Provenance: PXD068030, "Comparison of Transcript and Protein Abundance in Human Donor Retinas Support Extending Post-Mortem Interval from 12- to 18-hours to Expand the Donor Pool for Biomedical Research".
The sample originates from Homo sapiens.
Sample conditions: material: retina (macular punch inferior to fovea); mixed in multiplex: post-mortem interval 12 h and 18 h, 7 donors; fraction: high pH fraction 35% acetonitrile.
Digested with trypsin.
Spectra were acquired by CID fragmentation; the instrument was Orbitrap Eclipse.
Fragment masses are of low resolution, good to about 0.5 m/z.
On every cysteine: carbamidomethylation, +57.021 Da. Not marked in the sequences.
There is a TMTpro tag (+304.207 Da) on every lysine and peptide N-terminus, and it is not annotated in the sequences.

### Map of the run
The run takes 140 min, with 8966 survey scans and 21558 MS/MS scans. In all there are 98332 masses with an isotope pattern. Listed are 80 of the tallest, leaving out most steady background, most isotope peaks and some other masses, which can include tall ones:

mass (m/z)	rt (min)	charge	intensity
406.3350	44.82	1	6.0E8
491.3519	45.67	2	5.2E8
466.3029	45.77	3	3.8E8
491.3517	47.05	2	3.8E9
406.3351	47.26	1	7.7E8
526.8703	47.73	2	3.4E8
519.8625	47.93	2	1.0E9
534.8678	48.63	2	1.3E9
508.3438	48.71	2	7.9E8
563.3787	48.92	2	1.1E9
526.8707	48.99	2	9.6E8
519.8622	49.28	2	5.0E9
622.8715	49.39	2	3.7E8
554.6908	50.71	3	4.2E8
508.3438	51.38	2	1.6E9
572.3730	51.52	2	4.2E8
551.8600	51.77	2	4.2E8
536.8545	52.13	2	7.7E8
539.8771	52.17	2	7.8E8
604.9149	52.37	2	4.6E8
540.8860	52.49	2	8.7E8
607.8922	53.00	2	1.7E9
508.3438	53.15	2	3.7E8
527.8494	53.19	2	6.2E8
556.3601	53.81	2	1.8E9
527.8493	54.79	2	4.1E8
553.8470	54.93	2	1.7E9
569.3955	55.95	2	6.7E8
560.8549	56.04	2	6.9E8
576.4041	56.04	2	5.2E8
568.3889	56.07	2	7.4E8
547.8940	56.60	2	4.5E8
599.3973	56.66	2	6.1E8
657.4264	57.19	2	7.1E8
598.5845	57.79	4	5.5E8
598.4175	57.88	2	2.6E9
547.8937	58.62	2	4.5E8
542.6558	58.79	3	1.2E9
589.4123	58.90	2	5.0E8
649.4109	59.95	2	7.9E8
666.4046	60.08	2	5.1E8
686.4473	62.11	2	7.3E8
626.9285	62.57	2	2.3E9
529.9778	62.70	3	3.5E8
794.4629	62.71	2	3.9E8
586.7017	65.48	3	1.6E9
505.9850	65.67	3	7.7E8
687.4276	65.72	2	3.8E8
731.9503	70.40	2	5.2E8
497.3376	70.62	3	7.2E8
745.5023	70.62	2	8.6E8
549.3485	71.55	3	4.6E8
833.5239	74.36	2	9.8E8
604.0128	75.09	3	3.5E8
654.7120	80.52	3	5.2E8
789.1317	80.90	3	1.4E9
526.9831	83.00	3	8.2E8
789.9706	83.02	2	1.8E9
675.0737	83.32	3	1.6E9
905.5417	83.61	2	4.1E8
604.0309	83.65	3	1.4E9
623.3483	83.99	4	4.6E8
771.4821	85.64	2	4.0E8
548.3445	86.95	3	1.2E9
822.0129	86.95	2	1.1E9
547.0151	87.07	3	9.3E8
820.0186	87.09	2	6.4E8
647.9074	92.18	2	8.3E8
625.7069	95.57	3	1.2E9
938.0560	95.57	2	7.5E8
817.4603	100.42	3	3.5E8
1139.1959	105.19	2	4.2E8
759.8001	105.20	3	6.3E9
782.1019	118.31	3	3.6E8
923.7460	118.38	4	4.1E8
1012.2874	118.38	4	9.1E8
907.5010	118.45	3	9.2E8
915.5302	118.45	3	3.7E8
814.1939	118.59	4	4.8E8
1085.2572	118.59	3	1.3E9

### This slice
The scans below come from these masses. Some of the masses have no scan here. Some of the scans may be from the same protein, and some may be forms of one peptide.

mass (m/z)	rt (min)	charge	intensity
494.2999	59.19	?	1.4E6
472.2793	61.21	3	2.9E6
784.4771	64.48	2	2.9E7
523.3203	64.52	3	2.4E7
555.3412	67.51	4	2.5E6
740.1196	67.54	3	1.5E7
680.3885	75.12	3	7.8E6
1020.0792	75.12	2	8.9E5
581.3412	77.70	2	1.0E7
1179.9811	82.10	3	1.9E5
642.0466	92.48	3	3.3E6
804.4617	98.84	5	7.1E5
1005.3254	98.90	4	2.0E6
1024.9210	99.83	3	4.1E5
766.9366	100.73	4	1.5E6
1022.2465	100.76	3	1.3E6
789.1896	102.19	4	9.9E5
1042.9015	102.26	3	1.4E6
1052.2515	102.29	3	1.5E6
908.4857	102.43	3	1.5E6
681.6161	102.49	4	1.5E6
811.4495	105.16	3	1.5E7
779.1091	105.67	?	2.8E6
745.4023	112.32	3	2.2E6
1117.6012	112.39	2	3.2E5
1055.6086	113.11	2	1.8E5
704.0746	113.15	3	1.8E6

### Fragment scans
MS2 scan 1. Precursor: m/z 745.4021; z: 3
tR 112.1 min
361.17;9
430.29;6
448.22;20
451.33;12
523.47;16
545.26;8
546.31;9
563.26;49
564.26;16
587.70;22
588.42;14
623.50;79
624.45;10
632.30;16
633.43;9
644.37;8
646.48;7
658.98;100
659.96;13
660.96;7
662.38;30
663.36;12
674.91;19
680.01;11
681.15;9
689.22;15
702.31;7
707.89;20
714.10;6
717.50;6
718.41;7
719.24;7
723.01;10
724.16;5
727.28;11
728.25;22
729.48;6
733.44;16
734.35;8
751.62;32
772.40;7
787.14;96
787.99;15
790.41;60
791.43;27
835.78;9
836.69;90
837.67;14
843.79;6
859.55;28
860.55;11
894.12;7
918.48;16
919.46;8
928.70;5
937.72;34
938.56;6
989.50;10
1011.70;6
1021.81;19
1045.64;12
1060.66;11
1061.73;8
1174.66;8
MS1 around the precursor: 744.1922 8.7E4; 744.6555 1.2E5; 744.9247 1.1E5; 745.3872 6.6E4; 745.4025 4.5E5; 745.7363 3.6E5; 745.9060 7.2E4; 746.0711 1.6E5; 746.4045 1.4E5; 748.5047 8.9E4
Interpreted peaks:
361.17  y2
448.22  y3
563.26  y4
662.38  y5
733.44  y6
790.41  y7
918.48  y8
989.50  y9
1060.66  y10
859.55  b5
1045.64  b6
1174.66  b7
623.50  b8^2
658.98  b9^2
723.01  b10^2
751.62  b11^2
787.14  b12^2
836.69  b13^2
894.12  b14^2
937.72  b15^2
545.26  y4-H2O
644.37  y5-H2O
772.40  y7-H2O
714.10  b10-H2O^2
928.70  b15-H2O^2
718.41  a4
546.31  b2 or y4-NH3
564.26  y4+i
663.36  y5+i
734.35  y6+i
791.43  y7+i
860.55  b5+i
919.46  y8+i
1061.73  y10+i
Candidate sequences:
1) QLSLLWEAAQGAVDSWR - 0.99
Source protein: Nesprin-2 (SYNE2, Q8WXH0)

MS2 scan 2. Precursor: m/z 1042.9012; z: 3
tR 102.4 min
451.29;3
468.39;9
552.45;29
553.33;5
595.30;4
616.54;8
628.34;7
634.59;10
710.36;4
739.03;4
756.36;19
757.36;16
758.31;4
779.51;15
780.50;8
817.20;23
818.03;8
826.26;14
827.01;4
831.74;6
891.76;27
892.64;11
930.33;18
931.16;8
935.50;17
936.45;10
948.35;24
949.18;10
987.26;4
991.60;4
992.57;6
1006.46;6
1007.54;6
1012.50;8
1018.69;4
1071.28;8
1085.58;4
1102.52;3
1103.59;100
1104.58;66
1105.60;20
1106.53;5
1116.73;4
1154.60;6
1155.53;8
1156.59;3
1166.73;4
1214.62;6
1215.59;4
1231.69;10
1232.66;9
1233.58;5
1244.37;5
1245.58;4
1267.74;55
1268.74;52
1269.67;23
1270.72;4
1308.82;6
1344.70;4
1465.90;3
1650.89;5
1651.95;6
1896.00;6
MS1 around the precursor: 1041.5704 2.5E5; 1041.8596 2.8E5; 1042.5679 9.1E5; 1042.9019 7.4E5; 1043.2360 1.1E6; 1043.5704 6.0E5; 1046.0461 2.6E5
Interpreted peaks:
451.29  y1
827.01  y8^2
891.76  y9^2
948.35  y10^2
1231.69  b9
616.54  b9^2
1344.70  b10
1232.66  b9+i
Candidate sequences:
1) GLCPSVAEIIEEKCQNTHK via the M+1 peak - 0.70
Source protein: Nesprin-2 (SYNE2, Q8WXH0), if the peptide is right

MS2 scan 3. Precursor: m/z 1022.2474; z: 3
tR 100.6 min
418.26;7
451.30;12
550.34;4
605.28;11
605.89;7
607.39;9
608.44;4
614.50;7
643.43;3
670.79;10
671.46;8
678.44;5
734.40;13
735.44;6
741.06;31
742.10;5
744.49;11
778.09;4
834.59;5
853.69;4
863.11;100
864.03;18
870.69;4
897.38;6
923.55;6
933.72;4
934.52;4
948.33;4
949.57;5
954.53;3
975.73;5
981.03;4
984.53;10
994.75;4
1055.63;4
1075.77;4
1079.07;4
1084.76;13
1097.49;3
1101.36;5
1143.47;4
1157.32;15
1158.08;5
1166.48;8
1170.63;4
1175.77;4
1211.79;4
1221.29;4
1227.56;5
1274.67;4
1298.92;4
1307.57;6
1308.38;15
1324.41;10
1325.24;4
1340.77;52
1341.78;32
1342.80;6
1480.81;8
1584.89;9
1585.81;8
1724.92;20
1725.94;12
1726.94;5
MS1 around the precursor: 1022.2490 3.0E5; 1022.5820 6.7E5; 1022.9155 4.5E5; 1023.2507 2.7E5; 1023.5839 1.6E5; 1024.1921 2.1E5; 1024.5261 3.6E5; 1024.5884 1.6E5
Interpreted peaks:
451.30  y1
550.34  y2
607.39  y3
678.44  y4
1480.81  y12
741.06  y12^2
1724.92  y14
863.11  y14^2
1211.79  y21^2
1324.41  y23^2
418.26  b1
643.43  b3
744.49  b4
954.53  b6
1227.56  b9
1340.77  b10
670.79  b10^2
1584.89  b12
608.44  y3+i
1341.78  b10+i
1585.81  b12+i
1725.94  y14+i
Candidate sequences:
1) LPQTPLDTGIPFPPVFSTSSAGVK - 0.99
Source protein: Lysine-specific demethylase 3B (KDM3B, Q7LBC6)

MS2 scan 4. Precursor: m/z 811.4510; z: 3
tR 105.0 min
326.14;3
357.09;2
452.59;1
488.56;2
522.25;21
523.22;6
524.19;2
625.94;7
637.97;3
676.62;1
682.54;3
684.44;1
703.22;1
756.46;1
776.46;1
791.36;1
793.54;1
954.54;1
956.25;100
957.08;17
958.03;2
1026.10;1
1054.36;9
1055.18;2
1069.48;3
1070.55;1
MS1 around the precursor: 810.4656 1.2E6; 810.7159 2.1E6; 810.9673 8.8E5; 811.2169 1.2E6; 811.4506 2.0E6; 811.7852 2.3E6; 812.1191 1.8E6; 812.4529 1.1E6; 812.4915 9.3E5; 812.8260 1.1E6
Interpreted peaks:
326.14  y2
522.25  y4
1069.48  y6
625.94  b9^2
682.54  b10^2
956.25  b12^2
1054.36  b14^2
523.22  y4+i
1070.55  y6+i
Candidate sequences:
1) INAGMLAQFIDKPVCF - 0.90
Source protein: Replication protein A 14 kDa subunit (RPA3, P35244)

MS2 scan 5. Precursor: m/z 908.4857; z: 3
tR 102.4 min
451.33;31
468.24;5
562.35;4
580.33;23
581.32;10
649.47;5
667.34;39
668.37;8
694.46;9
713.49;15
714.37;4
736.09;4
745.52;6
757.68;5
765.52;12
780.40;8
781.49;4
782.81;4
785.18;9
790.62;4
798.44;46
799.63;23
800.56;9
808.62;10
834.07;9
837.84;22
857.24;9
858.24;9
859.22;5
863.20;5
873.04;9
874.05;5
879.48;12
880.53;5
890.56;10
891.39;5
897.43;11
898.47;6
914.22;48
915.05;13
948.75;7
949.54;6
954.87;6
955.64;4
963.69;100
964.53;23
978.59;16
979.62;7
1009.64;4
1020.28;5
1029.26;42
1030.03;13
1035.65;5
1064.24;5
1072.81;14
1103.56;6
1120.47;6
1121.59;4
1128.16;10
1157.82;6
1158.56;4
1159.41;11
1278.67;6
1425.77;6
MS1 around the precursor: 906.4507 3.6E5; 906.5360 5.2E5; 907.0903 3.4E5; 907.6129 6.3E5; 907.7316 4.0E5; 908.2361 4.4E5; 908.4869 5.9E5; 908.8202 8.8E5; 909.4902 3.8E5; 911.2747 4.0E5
Interpreted peaks:
451.33  y1
580.33  y2
667.34  y3
798.44  y4
897.43  y5
468.24  b1
694.46  b3
765.52  b4
879.48  b5
978.59  b6
1035.65  b7
1278.67  b9
1425.77  b10
713.49  b10^2
857.24  b12^2
914.22  b13^2
963.69  b14^2
1029.26  b15^2
1072.81  b16^2
562.35  y2-H2O
780.40  y4-H2O
1128.16  b17-H2O^2
668.37  y3+i
781.49  y4-H2O+i
799.63  y4+i
898.47  y5+i
979.62  b6+i
Candidate sequences:
1) YILANVGDQFCQLVMSEK - 0.99
Source protein: Lysine-specific demethylase 3B (KDM3B, Q7LBC6)

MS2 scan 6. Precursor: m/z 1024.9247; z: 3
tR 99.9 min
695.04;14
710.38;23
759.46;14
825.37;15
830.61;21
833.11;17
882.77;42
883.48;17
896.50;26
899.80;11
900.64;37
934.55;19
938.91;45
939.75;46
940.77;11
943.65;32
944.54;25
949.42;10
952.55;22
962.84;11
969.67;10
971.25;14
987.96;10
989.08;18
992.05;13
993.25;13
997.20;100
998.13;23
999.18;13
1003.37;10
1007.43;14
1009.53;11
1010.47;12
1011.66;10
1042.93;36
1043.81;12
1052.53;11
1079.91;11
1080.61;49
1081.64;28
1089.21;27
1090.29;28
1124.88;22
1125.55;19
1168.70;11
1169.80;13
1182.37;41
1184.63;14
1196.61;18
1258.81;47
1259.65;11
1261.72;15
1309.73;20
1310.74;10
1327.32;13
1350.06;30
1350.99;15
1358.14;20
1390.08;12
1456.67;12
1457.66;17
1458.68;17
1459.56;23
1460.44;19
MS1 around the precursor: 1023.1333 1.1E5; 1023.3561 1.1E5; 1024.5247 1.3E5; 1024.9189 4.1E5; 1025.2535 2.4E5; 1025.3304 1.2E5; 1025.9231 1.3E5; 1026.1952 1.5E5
Interpreted peaks:
710.38  y4
825.37  y5
896.50  y6
1010.47  y7
1196.61  y8
1309.73  y9
997.20  y15^2
1327.32  y21^2
759.46  b4
830.61  b5
943.65  b6
1080.61  b7
695.04  b10^2
833.11  b12^2
882.77  b13^2
938.91  b14^2
1089.21  b16^2
1124.88  b17^2
1182.37  b18^2
1081.64  b7+i
1310.74  y9+i
Candidate sequences:
1) DLLLAIHPPNYIVLWNADTGTK - 0.90
Source protein: WD repeat-containing protein 11 (WDR11, Q9BZH6)

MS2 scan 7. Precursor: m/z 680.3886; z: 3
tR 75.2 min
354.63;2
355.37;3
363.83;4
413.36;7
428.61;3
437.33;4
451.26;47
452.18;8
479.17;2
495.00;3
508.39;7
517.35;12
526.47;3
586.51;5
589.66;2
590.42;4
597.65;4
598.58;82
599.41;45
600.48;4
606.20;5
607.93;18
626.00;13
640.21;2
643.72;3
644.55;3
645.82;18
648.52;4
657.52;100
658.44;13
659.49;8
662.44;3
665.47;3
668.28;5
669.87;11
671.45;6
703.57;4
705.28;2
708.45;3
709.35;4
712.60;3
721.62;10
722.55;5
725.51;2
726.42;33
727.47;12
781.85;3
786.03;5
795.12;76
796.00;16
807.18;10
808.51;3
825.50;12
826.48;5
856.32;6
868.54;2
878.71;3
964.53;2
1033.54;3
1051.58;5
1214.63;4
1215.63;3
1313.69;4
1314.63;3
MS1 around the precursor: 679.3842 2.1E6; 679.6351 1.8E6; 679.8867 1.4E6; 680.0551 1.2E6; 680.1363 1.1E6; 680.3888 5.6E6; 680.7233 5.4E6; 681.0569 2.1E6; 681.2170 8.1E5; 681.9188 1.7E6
Interpreted peaks:
451.26  y1
598.58  y2
726.42  y3
825.50  y4
725.51  y9^2
781.85  y10^2
590.42  b3
703.57  b4
964.53  b6
1051.58  b7
526.47  b7^2
1214.63  b8
607.93  b8^2
1313.69  b9
657.52  b9^2
721.62  b10^2
795.12  b11^2
708.45  y3-H2O
808.51  y4-NH3
1033.54  b7-H2O
517.35  b7-H2O^2
452.18  y1+i
727.47  y3+i
826.48  y4+i
1215.63  b8+i
1314.63  b9+i
Candidate sequences:
1) ATILCTSYVQFK - 0.99
Source protein: Replication protein A 14 kDa subunit (RPA3, P35244)

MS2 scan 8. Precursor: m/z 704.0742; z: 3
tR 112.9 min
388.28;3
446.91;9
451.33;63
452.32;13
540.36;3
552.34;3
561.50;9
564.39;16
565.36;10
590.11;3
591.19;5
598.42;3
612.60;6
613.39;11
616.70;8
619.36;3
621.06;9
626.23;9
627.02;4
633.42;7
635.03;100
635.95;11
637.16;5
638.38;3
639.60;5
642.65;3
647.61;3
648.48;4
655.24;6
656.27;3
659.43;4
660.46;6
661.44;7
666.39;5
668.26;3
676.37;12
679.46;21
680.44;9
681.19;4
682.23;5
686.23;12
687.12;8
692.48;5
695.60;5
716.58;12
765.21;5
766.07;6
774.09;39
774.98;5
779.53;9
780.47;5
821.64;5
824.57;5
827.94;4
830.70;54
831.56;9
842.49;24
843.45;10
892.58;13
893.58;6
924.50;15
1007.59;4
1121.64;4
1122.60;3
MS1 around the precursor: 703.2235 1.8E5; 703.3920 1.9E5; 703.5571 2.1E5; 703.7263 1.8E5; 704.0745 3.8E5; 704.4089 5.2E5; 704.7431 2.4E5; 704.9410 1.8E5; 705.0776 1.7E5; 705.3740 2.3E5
Interpreted peaks:
451.33  y1
564.39  y2
679.46  y3
842.49  y4
779.53  b4
892.58  b5
446.91  b5^2
1007.59  b6
1121.64  b7
561.50  b7^2
635.03  b8^2
716.58  b9^2
774.09  b10^2
830.70  b11^2
661.44  y3-H2O
824.57  y4-H2O
648.48  b3-H2O
680.44  y3+i
780.47  b4+i
843.45  y4+i
893.58  b5+i
1122.60  b7+i
Candidate sequences:
1) FITLIDNFYDLK - 0.99
Source protein: AFG1-like ATPase (AFG1L, Q8WV93)

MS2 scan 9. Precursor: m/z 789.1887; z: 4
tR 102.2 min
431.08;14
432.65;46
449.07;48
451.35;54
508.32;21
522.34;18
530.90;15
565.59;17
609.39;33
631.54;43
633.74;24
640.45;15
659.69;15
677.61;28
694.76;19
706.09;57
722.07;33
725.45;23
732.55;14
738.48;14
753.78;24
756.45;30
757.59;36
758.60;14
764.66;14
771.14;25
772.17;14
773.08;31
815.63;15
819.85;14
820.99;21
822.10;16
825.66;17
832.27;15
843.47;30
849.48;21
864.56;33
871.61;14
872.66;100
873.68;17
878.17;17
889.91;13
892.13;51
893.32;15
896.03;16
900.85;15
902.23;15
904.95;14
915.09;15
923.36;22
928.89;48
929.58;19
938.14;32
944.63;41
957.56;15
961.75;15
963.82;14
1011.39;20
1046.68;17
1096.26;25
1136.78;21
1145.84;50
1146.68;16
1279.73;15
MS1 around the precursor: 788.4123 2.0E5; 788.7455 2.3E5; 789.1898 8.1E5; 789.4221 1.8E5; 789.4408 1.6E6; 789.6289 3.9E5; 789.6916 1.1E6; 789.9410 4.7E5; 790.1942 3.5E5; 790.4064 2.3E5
Interpreted peaks:
451.35  y1
522.34  y2
609.39  y3
864.56  y6
677.61  y11^2
706.09  y12^2
756.45  y13^2
820.99  y14^2
938.14  y16^2
764.66  b5
1279.73  b10
872.66  b14^2
944.63  b16^2
1046.68  b18^2
1145.84  b20^2
892.13  b15-H2O^2
1136.78  b20-H2O^2
Candidate sequences:
1) GAAFLSITTIYAETGSGFVVPSASAK - 0.90
Source protein: 2,4-dienoyl-CoA reductase [(3E)-enoyl-CoA-producing], mitochondrial (DECR1, Q16698)

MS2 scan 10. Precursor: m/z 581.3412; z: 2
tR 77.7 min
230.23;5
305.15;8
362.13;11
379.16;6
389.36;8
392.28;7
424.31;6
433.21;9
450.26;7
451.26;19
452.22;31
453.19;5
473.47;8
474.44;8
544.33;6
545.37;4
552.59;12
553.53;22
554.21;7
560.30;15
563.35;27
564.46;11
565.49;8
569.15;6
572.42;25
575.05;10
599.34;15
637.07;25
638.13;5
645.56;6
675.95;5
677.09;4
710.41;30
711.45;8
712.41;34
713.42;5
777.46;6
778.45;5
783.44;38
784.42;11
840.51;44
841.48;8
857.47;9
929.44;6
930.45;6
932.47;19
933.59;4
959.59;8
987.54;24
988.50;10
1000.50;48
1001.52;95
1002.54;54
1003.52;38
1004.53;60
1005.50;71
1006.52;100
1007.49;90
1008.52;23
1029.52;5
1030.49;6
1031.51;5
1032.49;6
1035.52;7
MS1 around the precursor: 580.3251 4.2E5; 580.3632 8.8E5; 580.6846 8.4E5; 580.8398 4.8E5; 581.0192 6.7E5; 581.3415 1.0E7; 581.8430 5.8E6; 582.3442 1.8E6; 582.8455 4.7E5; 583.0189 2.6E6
Interpreted peaks:
379.16  y3
450.26  y4
563.35  y5
710.41  y6
452.22  b1
599.34  b2
712.41  b3
783.44  b4
840.51  b5
987.54  b6
305.15  y2-NH3
362.13  y3-NH3
433.21  y4-NH3
424.31  a1
959.59  a6
572.42  precursor-H2O^2
453.19  b1+i
564.46  y5+i
711.45  y6+i
713.42  b3+i
784.42  b4+i
841.48  b5+i
988.50  b6+i
Candidate sequences:
1) FFIAGFR - 0.99
Source protein: MAGUK p55 subfamily member 4 (MPP4, Q96JB8)

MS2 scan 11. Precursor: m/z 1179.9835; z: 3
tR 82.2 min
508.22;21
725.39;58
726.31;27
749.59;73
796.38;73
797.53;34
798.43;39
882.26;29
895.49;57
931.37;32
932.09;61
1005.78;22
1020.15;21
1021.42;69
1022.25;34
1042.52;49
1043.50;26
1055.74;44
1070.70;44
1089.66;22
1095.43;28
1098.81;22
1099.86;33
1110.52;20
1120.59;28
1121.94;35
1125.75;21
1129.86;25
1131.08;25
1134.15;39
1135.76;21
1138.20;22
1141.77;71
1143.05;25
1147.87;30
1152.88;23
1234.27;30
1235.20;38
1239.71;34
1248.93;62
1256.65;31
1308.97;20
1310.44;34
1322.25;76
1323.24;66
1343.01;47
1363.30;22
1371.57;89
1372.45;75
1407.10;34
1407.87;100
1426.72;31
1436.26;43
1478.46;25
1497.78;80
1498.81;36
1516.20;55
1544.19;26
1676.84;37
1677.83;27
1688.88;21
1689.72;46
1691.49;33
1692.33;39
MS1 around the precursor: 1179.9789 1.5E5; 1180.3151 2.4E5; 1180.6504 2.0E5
Interpreted peaks:
508.22  y2
725.39  y4
796.38  y5
895.49  y6
1042.52  y7
1256.65  y9
1676.84  y13
1021.42  y17^2
1070.70  b4
1497.78  b9
749.59  b9^2
882.26  b12^2
931.37  b13^2
1055.74  b15^2
1141.77  b17^2
1248.93  b19^2
1322.25  b20^2
1407.10  b22^2
1436.26  b23^2
1516.20  b24^2
1371.57  y10 or b21^2
1544.19  b25^2 or y25^2
726.31  y4+i
797.53  y5+i
1043.50  y7+i
1498.81  b9+i
1677.83  y13+i
Candidate sequences:
1) FVSKPGGSEPPAVFTGDTLFVAGCGK - 0.99
Source protein: Hydroxyacylglutathione hydrolase, mitochondrial (HAGH, Q16775)

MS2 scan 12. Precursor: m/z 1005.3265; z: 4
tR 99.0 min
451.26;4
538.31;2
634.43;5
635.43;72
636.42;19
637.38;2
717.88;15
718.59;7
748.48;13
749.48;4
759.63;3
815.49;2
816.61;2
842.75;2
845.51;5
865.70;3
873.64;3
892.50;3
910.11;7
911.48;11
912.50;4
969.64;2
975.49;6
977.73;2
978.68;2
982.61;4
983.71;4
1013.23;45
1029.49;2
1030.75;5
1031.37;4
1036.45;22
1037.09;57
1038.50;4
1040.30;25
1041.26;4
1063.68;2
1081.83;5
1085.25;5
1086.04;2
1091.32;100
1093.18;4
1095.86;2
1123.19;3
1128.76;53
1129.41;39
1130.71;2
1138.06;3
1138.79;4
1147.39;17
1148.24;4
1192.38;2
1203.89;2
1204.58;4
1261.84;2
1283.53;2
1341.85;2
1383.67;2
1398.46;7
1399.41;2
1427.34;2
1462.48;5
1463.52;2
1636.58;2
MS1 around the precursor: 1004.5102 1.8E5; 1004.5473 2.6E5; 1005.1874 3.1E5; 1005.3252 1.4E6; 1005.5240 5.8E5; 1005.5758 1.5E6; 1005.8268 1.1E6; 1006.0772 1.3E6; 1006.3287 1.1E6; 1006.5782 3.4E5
Interpreted peaks:
451.26  y1
538.31  y2
635.43  y3
748.48  y4
911.48  y5
982.61  y6
873.64  b5
717.88  b7^2
910.11  b11^2
1040.30  b13^2
1147.39  b15^2
1261.84  b17^2
1341.85  b18^2
1398.46  b19^2
1462.48  b20^2
636.42  y3+i
749.48  y4+i
912.50  y5+i
Candidate sequences:
1) ILITQEKPSAEFITLNDCLQLAYLPSK - 0.99
Source protein: WD repeat-containing protein 11 (WDR11, Q9BZH6)

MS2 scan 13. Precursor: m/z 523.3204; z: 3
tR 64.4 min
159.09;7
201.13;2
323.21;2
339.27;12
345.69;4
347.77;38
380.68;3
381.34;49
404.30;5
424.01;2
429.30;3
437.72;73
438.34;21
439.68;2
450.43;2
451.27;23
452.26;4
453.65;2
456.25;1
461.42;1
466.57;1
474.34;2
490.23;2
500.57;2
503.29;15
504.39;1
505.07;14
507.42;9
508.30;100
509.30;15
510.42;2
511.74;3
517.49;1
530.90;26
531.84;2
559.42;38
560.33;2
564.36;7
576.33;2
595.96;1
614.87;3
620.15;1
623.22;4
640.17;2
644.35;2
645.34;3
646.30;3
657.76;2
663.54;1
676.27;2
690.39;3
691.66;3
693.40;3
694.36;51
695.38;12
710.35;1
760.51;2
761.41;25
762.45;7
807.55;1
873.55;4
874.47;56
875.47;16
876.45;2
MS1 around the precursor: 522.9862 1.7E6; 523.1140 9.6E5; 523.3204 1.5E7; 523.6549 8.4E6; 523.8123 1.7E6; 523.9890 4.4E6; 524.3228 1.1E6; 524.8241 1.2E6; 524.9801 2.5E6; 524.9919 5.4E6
Interpreted peaks:
451.27  y1
508.30  y2
694.36  y3
347.77  y3^2
404.30  y4^2
690.39  b4
345.69  b4^2
761.41  b5
381.34  b5^2
874.47  b6
437.72  b6^2
530.90  b7^2
559.42  b8^2
490.23  y2-H2O
159.09  immonium W
452.26  y1+i
509.30  y2+i
695.38  y3+i
762.45  b5+i
875.47  b6+i
Candidate sequences:
1) TAVNALWGK - 0.99
Source protein: Hemoglobin subunit delta (HBD, P02042) (or a close relative)

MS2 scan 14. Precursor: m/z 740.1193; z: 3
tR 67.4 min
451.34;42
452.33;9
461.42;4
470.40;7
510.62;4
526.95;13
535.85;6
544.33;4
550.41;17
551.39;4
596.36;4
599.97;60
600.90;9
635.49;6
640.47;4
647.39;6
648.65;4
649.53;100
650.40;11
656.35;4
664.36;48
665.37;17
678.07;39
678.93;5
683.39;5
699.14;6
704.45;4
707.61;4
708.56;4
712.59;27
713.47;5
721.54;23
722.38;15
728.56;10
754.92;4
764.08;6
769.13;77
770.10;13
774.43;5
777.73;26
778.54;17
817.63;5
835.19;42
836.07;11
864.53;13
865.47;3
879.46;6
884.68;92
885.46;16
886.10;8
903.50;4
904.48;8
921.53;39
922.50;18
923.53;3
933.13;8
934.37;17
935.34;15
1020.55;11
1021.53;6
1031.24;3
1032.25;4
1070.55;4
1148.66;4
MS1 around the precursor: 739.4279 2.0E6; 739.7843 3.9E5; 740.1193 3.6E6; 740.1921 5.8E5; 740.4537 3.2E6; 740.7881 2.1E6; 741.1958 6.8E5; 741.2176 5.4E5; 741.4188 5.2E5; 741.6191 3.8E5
Interpreted peaks:
451.34  y1
550.41  y2
664.36  y3
864.53  y5
921.53  y6
1020.55  y7
1148.66  y8
656.35  b3
1070.55  b7
535.85  b7^2
599.97  b8^2
649.53  b9^2
678.07  b10^2
721.54  b11^2
835.19  b13^2
884.68  b14^2
647.39  y3-NH3
903.50  y6-H2O
904.48  y6-NH3
526.95  b7-H2O^2
712.59  b11-H2O^2
769.13  b12-H2O^2
452.33  y1+i
551.39  y2+i
665.37  y3+i
865.47  y5+i
922.50  y6+i
1021.53  y7+i
Candidate sequences:
1) ITHLSTLQVGSLNVK - 0.99
Source protein: Hydroxyacylglutathione hydrolase, mitochondrial (HAGH, Q16775)

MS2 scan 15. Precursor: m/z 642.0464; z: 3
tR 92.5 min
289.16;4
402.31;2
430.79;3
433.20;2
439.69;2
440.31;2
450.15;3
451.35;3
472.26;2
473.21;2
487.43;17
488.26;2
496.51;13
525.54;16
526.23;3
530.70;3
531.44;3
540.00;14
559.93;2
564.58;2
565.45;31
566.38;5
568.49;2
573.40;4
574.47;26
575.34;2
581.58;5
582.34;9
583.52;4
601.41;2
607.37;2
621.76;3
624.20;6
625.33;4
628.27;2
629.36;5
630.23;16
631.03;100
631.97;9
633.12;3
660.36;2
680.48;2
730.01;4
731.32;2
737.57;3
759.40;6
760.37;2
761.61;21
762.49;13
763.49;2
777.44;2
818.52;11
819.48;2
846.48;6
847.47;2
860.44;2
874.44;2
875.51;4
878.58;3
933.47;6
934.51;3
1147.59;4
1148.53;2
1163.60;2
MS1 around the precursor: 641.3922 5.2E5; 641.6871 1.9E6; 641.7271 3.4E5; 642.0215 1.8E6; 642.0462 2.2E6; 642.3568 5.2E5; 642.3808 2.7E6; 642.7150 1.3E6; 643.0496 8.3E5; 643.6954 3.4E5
Interpreted peaks:
451.35  y1
496.51  y6^2
933.47  b5
631.03  b8^2
737.57  b10^2
487.43  y6-H2O^2
565.45  b7-H2O^2 or y7-H2O^2
574.47  b7^2 or y7^2
934.51  b5+i
Candidate sequences:
1) DNSRRVDNVLK - 0.90
Source protein: Ras/Rap GTPase-activating protein SynGAP (SYNGAP1, Q96PV0)

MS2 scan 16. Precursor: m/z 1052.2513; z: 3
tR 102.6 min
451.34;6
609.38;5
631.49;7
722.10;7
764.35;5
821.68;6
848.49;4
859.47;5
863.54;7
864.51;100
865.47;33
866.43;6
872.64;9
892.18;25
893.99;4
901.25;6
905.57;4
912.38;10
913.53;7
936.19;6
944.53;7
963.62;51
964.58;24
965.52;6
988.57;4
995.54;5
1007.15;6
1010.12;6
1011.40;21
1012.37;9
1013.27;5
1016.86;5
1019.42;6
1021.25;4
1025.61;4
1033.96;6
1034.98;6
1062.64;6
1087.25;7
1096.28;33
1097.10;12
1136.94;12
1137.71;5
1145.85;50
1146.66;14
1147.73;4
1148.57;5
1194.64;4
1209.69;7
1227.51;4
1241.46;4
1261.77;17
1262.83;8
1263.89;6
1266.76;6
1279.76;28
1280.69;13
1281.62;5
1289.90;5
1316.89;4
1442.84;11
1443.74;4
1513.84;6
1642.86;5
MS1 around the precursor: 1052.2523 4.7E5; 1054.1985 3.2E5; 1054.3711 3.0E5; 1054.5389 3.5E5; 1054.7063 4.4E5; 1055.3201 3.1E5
Interpreted peaks:
451.34  y1
609.38  y3
864.51  y6
963.62  y7
1062.64  y8
1209.69  y9
1266.76  y10
764.35  b5
1279.76  b10
1442.84  b11
1513.84  b12
1642.86  b13
872.64  b14^2
944.53  b16^2
1096.28  b19^2
1145.85  b20^2
1148.57  b9-H2O
1261.77  b10-H2O
863.54  b14-H2O^2
892.18  b15-H2O^2
1136.94  b20-H2O^2
865.47  y6+i
1262.83  b10-H2O+i
1280.69  b10+i
1443.74  b11+i
Candidate sequences:
1) GAAFLSITTIYAETGSGFVVPSASAK via the M+1 peak - 0.99
Source protein: 2,4-dienoyl-CoA reductase [(3E)-enoyl-CoA-producing], mitochondrial (DECR1, Q16698)

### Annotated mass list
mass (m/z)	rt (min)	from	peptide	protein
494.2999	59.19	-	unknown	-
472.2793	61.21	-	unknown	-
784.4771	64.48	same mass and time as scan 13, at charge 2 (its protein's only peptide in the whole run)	TAVNALWGK	HBD (or a close relative) (rests on one peptide)
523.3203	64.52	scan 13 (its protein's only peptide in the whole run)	TAVNALWGK	HBD (or a close relative) (rests on one peptide)
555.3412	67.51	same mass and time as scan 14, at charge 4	ITHLSTLQVGSLNVK	HAGH
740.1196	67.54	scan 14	ITHLSTLQVGSLNVK	HAGH
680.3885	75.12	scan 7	ATILCTSYVQFK	RPA3
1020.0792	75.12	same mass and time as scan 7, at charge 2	ATILCTSYVQFK	RPA3
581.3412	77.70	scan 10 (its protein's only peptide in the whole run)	FFIAGFR	MPP4 (rests on one peptide)
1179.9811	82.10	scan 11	FVSKPGGSEPPAVFTGDTLFVAGCGK	HAGH
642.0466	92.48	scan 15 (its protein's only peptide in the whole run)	DNSRRVDNVLK	SYNGAP1 (rests on one peptide)
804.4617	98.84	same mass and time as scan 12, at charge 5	ILITQEKPSAEFITLNDCLQLAYLPSK	WDR11
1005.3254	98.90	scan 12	ILITQEKPSAEFITLNDCLQLAYLPSK	WDR11
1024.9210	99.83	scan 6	DLLLAIHPPNYIVLWNADTGTK	WDR11
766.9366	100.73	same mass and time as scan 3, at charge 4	LPQTPLDTGIPFPPVFSTSSAGVK	KDM3B
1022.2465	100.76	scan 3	LPQTPLDTGIPFPPVFSTSSAGVK	KDM3B
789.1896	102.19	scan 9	GAAFLSITTIYAETGSGFVVPSASAK	DECR1
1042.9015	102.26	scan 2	GLCPSVAEIIEEKCQNTHK via the M+1 peak (uncertain)	SYNE2, if the peptide is right
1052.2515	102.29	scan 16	GAAFLSITTIYAETGSGFVVPSASAK via the M+1 peak	DECR1
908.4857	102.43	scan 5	YILANVGDQFCQLVMSEK	KDM3B
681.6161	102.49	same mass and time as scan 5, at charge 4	YILANVGDQFCQLVMSEK	KDM3B
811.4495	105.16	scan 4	INAGMLAQFIDKPVCF	RPA3
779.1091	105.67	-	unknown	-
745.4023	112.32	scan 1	QLSLLWEAAQGAVDSWR	SYNE2
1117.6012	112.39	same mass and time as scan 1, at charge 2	QLSLLWEAAQGAVDSWR	SYNE2
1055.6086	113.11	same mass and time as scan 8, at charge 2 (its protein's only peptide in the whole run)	FITLIDNFYDLK	AFG1L (rests on one peptide)
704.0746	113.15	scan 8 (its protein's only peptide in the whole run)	FITLIDNFYDLK	AFG1L (rests on one peptide)

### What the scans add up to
- Scans 3 and 5: 2 peptides of Lysine-specific demethylase 3B (KDM3B, Q7LBC6). These scans cover residues 989-1006 and 1304-1327 of its 1761 residues.
- Scans 4 and 7: 2 peptides of Replication protein A 14 kDa subunit (RPA3, P35244). These scans cover residues 12-27 and 77-88 of its 121 residues.
- Scans 6 and 12: 2 peptides of WD repeat-containing protein 11 (WDR11, Q9BZH6). These scans cover residues 130-151 and 230-256 of its 1224 residues.
- Scans 11 and 14: 2 peptides of Hydroxyacylglutathione hydrolase, mitochondrial (HAGH, Q16775). These scans cover residues 137-151 and 166-191 of its 308 residues.